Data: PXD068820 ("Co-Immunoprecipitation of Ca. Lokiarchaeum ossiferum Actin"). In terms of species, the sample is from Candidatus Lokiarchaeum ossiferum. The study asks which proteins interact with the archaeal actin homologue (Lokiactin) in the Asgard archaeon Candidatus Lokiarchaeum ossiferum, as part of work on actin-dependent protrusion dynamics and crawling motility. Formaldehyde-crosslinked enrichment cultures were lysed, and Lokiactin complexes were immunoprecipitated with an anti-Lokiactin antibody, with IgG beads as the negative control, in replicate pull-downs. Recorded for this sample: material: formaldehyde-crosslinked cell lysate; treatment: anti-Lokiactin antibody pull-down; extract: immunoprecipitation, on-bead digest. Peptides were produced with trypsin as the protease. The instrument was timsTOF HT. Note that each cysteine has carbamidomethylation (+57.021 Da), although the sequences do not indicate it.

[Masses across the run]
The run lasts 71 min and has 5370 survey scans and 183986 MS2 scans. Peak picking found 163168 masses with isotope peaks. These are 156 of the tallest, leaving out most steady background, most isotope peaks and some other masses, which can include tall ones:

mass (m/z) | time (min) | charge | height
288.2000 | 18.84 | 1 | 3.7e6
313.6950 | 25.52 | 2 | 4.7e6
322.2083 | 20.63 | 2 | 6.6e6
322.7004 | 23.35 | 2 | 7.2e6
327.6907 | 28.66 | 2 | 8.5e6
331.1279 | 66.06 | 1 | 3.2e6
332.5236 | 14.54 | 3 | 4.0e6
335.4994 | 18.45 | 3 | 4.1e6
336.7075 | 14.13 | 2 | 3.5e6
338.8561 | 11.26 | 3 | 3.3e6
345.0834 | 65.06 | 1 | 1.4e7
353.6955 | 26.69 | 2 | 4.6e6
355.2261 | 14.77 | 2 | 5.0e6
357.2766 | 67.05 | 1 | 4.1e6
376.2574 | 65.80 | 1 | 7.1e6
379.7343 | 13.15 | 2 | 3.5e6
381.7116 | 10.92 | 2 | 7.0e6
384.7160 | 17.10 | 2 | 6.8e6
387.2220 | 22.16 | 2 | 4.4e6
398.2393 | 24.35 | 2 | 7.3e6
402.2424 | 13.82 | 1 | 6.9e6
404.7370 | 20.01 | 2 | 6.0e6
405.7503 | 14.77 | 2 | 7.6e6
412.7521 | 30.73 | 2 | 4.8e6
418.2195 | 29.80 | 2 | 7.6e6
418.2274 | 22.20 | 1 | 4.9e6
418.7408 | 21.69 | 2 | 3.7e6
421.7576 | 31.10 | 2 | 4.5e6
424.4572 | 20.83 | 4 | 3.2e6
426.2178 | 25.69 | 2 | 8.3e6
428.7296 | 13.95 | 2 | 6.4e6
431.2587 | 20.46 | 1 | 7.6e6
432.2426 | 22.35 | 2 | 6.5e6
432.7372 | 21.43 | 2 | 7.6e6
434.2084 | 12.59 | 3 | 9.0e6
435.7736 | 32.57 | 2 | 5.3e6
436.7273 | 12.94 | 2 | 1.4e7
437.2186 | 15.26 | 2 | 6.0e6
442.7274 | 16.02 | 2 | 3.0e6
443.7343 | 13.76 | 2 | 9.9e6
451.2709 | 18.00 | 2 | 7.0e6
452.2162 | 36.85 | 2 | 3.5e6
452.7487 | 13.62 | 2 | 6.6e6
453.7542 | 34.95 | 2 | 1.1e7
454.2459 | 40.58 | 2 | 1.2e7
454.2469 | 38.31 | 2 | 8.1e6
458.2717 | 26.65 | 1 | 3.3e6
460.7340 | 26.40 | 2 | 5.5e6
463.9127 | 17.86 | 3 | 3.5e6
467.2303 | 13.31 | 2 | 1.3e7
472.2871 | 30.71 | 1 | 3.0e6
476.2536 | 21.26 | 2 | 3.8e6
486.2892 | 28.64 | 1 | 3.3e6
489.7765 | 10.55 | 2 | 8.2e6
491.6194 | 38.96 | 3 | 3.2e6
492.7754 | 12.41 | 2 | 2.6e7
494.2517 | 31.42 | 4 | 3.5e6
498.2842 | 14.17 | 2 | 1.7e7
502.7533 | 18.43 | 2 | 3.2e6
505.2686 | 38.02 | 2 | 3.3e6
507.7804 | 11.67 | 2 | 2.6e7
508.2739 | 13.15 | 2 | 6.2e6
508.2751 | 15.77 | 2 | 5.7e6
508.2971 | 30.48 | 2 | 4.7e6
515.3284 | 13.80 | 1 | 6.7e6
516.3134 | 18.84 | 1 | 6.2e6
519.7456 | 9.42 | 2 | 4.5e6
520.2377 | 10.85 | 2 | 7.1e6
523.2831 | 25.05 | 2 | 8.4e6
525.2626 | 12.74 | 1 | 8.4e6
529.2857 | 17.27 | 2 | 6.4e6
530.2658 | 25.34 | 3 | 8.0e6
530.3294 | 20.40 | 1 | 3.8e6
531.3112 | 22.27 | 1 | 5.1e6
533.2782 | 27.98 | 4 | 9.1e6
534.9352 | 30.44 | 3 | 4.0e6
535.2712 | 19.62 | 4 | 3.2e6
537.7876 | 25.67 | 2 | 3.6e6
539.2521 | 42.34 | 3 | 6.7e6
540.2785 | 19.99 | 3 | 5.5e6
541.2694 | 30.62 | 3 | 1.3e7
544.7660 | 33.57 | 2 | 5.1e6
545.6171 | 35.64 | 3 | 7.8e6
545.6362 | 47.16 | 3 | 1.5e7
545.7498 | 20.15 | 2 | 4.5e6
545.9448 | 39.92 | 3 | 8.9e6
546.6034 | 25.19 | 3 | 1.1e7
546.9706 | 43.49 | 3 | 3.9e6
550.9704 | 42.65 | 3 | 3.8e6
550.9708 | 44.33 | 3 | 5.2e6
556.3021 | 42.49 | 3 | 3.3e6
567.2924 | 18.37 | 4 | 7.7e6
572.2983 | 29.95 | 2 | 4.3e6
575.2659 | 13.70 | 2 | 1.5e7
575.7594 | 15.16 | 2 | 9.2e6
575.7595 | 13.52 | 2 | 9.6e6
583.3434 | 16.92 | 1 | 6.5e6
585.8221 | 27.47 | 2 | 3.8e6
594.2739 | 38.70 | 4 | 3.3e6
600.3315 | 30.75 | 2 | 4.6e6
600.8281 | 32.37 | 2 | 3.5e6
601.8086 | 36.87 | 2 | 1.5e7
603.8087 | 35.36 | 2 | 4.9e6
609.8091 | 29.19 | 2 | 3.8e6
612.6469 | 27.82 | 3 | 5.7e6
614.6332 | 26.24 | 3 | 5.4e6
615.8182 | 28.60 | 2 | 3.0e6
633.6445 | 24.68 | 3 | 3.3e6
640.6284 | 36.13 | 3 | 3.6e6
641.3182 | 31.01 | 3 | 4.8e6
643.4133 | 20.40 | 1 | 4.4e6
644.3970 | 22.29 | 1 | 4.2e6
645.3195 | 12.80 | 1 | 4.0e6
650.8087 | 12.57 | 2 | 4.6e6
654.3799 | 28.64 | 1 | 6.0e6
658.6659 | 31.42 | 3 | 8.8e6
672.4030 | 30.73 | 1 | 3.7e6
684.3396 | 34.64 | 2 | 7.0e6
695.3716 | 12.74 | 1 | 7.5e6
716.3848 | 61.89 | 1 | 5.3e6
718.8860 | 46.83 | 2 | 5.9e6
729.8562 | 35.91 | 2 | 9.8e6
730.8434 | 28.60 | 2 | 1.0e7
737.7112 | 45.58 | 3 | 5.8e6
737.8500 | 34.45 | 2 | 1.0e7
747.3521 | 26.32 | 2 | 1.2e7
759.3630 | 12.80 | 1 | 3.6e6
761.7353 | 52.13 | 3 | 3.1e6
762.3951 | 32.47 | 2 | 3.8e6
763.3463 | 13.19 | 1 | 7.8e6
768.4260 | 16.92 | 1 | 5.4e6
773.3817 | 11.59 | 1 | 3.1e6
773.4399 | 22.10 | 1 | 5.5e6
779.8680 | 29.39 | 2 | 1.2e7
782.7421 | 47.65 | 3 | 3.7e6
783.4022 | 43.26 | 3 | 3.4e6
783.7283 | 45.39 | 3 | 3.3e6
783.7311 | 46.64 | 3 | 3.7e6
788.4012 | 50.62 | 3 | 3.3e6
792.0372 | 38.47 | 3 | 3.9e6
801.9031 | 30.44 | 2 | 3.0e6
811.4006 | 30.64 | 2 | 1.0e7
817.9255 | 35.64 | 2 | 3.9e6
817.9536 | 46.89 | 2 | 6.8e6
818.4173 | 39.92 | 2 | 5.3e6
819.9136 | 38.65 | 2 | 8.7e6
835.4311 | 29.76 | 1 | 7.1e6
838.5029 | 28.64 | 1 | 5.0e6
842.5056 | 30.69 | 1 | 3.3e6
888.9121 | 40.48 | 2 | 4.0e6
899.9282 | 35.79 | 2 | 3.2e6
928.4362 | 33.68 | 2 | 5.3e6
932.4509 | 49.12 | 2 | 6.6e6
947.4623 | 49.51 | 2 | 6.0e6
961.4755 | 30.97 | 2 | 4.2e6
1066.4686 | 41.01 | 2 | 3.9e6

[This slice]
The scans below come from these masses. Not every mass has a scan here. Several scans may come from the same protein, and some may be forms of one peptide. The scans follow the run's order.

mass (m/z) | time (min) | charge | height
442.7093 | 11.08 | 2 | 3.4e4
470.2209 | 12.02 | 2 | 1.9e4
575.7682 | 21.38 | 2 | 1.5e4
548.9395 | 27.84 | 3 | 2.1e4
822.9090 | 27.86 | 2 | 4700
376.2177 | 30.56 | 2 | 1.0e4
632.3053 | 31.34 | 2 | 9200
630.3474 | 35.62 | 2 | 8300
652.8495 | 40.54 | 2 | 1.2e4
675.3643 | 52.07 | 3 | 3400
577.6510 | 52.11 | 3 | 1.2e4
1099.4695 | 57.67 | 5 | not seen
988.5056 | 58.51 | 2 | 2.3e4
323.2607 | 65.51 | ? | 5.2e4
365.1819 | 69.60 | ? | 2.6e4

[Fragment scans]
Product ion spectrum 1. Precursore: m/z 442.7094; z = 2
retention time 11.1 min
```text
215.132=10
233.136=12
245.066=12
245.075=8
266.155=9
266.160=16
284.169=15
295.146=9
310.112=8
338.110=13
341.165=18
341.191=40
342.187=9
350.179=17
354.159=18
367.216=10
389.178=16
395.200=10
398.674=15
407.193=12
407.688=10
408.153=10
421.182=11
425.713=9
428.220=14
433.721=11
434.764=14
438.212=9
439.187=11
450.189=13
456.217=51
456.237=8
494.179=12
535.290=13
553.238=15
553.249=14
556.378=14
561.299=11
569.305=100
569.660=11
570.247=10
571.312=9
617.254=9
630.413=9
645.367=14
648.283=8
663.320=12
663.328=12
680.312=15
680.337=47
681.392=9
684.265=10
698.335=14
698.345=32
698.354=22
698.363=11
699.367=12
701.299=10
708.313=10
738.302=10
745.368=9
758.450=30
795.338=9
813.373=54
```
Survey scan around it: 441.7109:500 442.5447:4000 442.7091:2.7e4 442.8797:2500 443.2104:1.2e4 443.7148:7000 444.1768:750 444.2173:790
Annotation:
* 284.169 = y2
* 341.191 = y3
* 456.217 = y4
* 569.305 = y5
* 698.345 = y6
* 813.373 = y7
* 407.193 = y7^2
* 738.302 = b7
* 266.160 = y2-18
* 438.212 = y4-18
* 439.187 = y4-17
* 680.337 = y6-18
* 341.165 = y6-17^2
* 398.674 = y7-17^2
* 245.075 = int(DE)
* 310.112 = int(DGH)
ID: ADEIDGHK
Chance of being right: 0.99

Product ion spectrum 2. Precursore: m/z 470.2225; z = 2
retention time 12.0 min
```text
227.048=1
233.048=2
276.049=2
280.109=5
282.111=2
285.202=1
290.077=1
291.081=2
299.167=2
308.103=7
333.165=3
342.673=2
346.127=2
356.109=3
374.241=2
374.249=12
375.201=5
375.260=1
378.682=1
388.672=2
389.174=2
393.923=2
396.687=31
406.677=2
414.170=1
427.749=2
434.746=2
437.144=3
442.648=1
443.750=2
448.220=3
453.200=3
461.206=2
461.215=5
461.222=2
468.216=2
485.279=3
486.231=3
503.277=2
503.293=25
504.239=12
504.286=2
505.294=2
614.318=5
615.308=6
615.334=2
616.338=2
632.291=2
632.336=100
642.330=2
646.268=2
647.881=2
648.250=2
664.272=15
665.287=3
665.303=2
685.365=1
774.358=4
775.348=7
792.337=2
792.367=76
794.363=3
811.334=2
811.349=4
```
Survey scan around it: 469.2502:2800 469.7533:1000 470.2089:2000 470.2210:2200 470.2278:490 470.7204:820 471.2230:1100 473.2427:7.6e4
Annotation:
* 374.249 = y3
* 503.293 = y4
* 632.336 = y5
* 792.367 = y6
* 396.687 = y6^2
* 308.103 = b2
* 437.144 = b3
* 285.202 = y2-18
* 485.279 = y4-18
* 614.318 = y5-18
* 615.308 = y5-17
* 774.358 = y6-18
* 775.348 = y6-17
* 280.109 = a2
* 461.215 = precursor-18^2
* 486.231 = int(EEAR)
ID: FCEEARK
Chance of being right: 0.95

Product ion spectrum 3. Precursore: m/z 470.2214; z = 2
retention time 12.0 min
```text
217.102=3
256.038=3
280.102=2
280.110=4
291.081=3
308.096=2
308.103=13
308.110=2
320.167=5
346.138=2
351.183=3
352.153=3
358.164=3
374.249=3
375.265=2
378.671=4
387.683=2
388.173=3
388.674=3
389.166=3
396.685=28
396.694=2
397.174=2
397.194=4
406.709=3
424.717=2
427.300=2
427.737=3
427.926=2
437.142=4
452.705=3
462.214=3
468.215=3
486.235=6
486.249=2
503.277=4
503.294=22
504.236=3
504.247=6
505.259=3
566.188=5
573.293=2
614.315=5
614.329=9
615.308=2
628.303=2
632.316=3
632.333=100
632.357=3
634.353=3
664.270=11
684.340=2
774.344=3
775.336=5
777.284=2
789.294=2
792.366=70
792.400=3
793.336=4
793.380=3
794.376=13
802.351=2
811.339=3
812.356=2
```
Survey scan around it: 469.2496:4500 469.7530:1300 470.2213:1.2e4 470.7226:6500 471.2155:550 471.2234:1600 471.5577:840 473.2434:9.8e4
The same precursor as scan 2 and at about the same time. Shared peaks include scan 2's b2, b3, y3, y4, y5, y6 and y6^2.
Annotation:
* 374.249 = y3
* 503.294 = y4
* 632.333 = y5
* 792.366 = y6
* 396.685 = y6^2
* 308.103 = b2
* 437.142 = b3
* 566.188 = b4
* 793.336 = b6
* 397.174 = b6^2
* 614.329 = y5-18
* 615.308 = y5-17
* 774.344 = y6-18
* 775.336 = y6-17
* 387.683 = y6-18^2
* 388.173 = y6-17^2
* 280.110 = a2
ID: FCEEARK
Chance of being right: 0.99

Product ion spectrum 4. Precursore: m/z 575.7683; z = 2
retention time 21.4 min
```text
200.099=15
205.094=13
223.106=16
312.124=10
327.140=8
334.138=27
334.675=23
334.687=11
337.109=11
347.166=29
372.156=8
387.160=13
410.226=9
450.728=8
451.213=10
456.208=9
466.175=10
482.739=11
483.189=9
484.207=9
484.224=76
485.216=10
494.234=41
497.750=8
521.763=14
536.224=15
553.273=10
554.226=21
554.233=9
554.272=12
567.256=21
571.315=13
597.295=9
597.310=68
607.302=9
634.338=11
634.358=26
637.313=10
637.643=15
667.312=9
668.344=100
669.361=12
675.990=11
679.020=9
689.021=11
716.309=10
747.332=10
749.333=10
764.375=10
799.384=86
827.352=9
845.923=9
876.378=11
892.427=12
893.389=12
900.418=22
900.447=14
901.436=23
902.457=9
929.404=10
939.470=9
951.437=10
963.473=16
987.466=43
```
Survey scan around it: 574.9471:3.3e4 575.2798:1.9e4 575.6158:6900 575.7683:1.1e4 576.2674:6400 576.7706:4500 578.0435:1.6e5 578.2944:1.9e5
Annotation:
* 347.166 = y3
* 484.224 = y4
* 597.310 = y5
* 668.344 = y6
* 334.675 = y6^2
* 799.384 = y7
* 987.466 = y9
* 494.234 = y9^2
* 483.189 = b4
* 554.226 = b5
* 667.312 = b6
* 334.138 = b3-18
* 223.106 = a2
* 567.256 = precursor-17^2
ID: YSTMAIHGDR
Chance of being right: 0.99

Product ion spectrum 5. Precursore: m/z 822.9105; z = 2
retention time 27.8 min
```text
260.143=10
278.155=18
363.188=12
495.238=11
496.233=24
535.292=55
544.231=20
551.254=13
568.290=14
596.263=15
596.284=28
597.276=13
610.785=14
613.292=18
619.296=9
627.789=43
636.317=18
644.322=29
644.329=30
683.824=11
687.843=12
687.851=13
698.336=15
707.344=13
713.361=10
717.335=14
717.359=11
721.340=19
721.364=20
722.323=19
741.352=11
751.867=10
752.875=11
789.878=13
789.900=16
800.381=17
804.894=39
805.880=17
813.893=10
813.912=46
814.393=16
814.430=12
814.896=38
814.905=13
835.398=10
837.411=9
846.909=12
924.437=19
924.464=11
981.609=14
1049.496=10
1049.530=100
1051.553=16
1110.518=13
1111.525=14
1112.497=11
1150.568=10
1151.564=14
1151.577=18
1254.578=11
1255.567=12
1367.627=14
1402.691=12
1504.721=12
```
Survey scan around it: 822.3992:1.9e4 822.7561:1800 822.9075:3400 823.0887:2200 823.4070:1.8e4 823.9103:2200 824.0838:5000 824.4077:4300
Annotation:
* 278.155 = y2
* 535.292 = y5
* 721.364 = y7
* 1049.530 = y11
* 1150.568 = y12
* 644.322 = y13^2
* 687.843 = y14^2
* 751.867 = y16^2
* 495.238 = b6
* 596.284 = b7
* 924.464 = b11
* 1110.518 = b13
* 1254.578 = b15
* 627.789 = b15^2
* 260.143 = y2-18
* 707.344 = y15-18^2
* 722.323 = b9-18
* 835.398 = b10-18
* 813.893 = precursor-18^2
* 814.393 = precursor-17^2
* 1111.525 = b13+i
ID: AAAGSHTGSLAADGSIMK
Chance of being right: 0.99

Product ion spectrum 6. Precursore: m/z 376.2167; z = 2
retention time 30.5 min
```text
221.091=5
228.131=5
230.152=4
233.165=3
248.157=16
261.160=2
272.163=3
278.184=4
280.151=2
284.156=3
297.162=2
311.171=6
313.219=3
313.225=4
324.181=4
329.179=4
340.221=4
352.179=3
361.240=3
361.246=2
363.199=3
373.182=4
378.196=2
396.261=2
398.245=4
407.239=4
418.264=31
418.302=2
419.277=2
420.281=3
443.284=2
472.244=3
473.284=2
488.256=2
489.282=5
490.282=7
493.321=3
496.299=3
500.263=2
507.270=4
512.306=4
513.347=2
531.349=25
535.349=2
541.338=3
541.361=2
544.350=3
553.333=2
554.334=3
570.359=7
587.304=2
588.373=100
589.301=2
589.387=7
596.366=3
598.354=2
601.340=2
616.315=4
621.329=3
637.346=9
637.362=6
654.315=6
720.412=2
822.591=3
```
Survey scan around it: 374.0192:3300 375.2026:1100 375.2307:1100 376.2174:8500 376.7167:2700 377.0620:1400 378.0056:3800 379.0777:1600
Annotation:
* 248.157 = y2
* 361.246 = y3
* 418.264 = y4
* 531.349 = y5
* 588.373 = y6
* 221.091 = b2
* 230.152 = y2-18
* 513.347 = y5-18
* 570.359 = y6-18
* 373.182 = b4-18
* 228.131 = int(GLG)
ID: YGLGLTK
Chance of being right: 0.85
Runners-up: something else, 0.15

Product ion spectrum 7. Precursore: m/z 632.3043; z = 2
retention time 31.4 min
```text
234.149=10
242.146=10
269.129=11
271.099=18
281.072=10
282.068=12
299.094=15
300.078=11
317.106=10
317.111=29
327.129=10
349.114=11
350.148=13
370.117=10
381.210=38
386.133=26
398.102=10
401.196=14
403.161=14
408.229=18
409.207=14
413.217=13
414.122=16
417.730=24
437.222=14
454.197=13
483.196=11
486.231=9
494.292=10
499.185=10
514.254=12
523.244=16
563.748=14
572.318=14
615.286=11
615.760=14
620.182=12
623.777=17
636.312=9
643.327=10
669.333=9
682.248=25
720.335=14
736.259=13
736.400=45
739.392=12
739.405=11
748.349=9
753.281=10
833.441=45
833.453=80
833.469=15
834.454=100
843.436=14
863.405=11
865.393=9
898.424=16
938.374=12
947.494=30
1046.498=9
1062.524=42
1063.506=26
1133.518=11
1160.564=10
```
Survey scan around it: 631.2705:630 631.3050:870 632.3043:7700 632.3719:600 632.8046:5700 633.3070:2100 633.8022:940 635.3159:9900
Annotation:
* 234.149 = y2
* 381.210 = y3
* 494.292 = y4
* 736.400 = y7
* 833.453 = y8
* 947.494 = y9
* 1062.524 = y10
* 317.111 = b3
* 408.229 = y8-18^2
* 523.244 = y10-17^2
* 299.094 = b3-18
* 300.078 = b3-17
* 414.122 = b4-17
* 682.248 = b7-17
* 753.281 = b8-17
* 865.393 = b9-18
* 327.129 = int(DNP)
ID: NSDNPGNAIFSK
Chance of being right: 0.99

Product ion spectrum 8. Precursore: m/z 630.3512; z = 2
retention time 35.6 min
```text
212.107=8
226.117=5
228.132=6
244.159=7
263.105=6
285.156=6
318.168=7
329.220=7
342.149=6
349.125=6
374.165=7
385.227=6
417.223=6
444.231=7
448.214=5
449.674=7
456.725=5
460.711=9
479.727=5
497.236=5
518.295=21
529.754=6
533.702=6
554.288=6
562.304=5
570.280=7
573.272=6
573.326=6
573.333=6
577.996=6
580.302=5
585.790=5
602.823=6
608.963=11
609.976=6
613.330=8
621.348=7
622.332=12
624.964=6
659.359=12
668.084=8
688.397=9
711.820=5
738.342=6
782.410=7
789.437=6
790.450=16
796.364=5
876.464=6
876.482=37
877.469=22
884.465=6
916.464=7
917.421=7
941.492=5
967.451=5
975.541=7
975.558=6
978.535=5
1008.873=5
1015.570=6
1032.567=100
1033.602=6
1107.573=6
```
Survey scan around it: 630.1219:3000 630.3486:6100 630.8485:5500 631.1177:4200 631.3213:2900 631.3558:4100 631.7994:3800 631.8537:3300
Annotation:
* 518.295 = y5
* 688.397 = y7
* 789.437 = y8
* 876.482 = y9
* 975.541 = y10
* 1032.567 = y11
* 573.333 = y12^2
* 228.132 = b2
* 285.156 = b3
* 554.288 = b6-18
* 621.348 = precursor-18^2
ID: NIGVSTAVSIGNK
Chance of being right: 0.99

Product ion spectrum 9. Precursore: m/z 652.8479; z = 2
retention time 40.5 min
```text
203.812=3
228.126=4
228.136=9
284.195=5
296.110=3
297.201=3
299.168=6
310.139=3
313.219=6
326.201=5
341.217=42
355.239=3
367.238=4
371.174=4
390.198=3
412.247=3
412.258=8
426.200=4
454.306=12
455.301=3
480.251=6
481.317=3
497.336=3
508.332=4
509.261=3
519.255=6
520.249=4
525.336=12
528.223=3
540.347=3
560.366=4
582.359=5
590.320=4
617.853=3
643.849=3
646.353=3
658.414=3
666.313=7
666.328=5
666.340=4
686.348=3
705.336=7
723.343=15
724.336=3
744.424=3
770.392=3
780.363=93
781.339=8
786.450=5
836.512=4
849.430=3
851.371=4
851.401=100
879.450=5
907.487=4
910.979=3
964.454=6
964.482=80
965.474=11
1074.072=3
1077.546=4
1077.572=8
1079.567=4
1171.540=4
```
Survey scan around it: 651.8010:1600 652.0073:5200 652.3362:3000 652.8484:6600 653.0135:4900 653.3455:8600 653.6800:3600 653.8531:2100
Annotation:
* 519.255 = y5
* 666.313 = y6
* 723.343 = y7
* 780.363 = y8
* 851.401 = y9
* 426.200 = y9^2
* 964.482 = y10
* 1077.572 = y11
* 228.136 = b3
* 341.217 = b4
* 454.306 = b5
* 525.336 = b6
* 582.359 = b7
* 786.450 = b9
* 705.336 = y7-18
* 643.849 = precursor-18^2
* 284.195 = int(AVI)
ID: GAVIIAGGFSEAGR
Chance of being right: 0.99

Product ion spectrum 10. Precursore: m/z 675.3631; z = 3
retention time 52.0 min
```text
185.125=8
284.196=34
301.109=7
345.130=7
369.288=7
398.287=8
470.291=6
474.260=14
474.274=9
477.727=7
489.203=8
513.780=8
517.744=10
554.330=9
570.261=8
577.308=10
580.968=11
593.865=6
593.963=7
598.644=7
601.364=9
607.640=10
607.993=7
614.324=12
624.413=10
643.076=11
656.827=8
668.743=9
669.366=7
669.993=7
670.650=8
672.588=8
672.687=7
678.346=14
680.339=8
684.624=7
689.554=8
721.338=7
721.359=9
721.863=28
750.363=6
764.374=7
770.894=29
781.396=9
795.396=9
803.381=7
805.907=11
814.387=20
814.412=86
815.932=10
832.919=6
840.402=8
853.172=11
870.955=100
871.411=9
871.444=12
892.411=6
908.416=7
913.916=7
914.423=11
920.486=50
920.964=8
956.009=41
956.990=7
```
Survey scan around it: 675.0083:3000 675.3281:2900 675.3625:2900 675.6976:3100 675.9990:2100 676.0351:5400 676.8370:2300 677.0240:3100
Annotation:
* 721.359 = y14^2
* 770.894 = y15^2
* 814.412 = y16^2
* 870.955 = y17^2
* 580.968 = y17^3
* 920.486 = y18^2
* 956.009 = y19^2
* 185.125 = b2
* 284.196 = b3
* 470.291 = y4-18
* 805.907 = y16-17^2
* 669.366 = precursor-18^3
ID: IAVLSVSGGHGVLCADLLDK
Chance of being right: 0.90

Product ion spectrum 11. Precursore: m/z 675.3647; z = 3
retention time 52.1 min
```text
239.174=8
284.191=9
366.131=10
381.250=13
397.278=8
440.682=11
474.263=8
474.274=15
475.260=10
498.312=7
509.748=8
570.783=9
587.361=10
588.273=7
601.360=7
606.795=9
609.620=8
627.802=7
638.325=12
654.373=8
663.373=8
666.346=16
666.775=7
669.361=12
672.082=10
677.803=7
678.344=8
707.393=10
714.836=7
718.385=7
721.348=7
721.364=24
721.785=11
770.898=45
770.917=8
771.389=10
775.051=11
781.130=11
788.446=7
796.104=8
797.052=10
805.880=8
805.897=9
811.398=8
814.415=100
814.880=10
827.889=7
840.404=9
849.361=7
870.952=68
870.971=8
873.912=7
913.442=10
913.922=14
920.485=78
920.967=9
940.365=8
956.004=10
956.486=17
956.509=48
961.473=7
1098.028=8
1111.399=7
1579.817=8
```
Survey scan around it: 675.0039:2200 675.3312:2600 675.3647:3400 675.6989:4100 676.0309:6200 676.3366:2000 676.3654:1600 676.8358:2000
The same precursor as scan 10 and at about the same time. Recurring here: scan 10's y14^2, y15^2, y16^2, y17^2, y18^2 and y19^2.
Annotation:
* 721.364 = y14^2
* 770.898 = y15^2
* 814.415 = y16^2
* 870.952 = y17^2
* 920.485 = y18^2
* 956.004 = y19^2
* 397.278 = b4
* 805.897 = y16-17^2
* 669.361 = precursor-18^3
ID: IAVLSVSGGHGVLCADLLDK
Chance of being right: 0.90

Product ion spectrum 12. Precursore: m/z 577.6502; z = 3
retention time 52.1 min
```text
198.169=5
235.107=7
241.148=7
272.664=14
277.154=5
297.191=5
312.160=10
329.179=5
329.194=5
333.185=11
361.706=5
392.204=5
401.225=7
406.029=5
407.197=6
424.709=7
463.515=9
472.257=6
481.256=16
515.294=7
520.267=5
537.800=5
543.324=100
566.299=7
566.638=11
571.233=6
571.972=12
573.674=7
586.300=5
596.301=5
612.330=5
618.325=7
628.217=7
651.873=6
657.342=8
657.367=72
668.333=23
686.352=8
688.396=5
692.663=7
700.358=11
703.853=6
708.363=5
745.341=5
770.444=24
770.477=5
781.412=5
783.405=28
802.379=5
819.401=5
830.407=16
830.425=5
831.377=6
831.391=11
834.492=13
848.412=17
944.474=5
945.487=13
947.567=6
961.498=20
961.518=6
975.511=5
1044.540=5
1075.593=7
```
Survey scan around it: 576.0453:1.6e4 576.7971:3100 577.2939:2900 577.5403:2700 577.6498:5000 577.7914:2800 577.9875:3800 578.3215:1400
Annotation:
* 333.185 = y3
* 543.324 = y5
* 657.367 = y6
* 329.194 = y6^2
* 770.444 = y7
* 848.412 = b7
* 424.709 = b7^2
* 961.498 = b8
* 481.256 = b8^2
* 537.800 = b9^2
* 596.301 = b5-18
* 830.407 = b7-18
* 831.391 = b7-17
* 944.474 = b8-17
* 472.257 = b8-18^2
* 586.300 = b10-17^2
* 571.972 = precursor-17^3
* 235.107 = int(SF)
ID: QKEDISFLLNPIASR
Chance of being right: 0.90

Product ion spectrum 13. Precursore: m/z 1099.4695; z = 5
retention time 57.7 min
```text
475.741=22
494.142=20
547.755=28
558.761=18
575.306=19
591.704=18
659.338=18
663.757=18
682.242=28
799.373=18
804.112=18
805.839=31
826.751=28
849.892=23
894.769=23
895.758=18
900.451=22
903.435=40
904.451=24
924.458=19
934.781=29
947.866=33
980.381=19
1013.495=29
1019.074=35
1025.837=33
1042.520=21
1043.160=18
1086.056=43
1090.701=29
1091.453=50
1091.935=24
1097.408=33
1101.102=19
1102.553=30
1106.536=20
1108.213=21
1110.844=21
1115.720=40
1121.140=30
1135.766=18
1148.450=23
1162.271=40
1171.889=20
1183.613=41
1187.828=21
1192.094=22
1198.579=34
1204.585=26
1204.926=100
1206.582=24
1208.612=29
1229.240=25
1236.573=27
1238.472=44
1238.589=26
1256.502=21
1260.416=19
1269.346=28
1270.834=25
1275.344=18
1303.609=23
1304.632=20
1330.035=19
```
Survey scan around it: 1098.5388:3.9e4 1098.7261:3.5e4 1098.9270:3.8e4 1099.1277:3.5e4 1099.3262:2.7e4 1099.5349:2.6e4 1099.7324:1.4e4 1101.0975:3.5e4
Annotation: no assignments
ID: no peptide assigned

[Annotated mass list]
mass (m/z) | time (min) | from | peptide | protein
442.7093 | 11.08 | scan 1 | ADEIDGHK | Acetate--CoA ligase [ADP-forming] II subunit alpha (A0ABY6HWH2)
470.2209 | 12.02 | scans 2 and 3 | FCEEARK | Acetate--CoA ligase [ADP-forming] II subunit alpha (A0ABY6HWH2)
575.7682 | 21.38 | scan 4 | YSTMAIHGDR | Acetate--CoA ligase [ADP-forming] II subunit alpha (A0ABY6HWH2)
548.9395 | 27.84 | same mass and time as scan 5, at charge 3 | AAAGSHTGSLAADGSIMK | Acetate--CoA ligase [ADP-forming] II subunit alpha (A0ABY6HWH2)
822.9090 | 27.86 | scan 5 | AAAGSHTGSLAADGSIMK | Acetate--CoA ligase [ADP-forming] II subunit alpha (A0ABY6HWH2)
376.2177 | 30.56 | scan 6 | YGLGLTK | Acetate--CoA ligase [ADP-forming] II subunit alpha (A0ABY6HWH2)
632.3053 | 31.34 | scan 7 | NSDNPGNAIFSK | Acetate--CoA ligase [ADP-forming] II subunit alpha (A0ABY6HWH2)
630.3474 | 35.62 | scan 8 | NIGVSTAVSIGNK | Acetate--CoA ligase [ADP-forming] II subunit alpha (A0ABY6HWH2)
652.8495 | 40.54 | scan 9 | GAVIIAGGFSEAGR | Acetate--CoA ligase [ADP-forming] II subunit alpha (A0ABY6HWH2)
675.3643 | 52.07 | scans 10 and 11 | IAVLSVSGGHGVLCADLLDK | Acetate--CoA ligase [ADP-forming] II subunit alpha (A0ABY6HWH2)
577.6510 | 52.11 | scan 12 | QKEDISFLLNPIASR | Acetate--CoA ligase [ADP-forming] II subunit alpha (A0ABY6HWH2)
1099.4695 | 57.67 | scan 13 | unknown | -
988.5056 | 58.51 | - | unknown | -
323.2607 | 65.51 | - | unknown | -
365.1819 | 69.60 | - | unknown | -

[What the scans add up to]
- Scans 1, 2, 3, 4, 5, 6, 7, 8, 9, 10, 11 and 12: 10 peptides of Acetate--CoA ligase [ADP-forming] II subunit alpha (NEF87_004163, A0ABY6HWH2). These scans cover residues 29-40, 56-63, 101-114, 188-200, 236-242, 260-277, 311-347 and 352-366 of its 487 residues.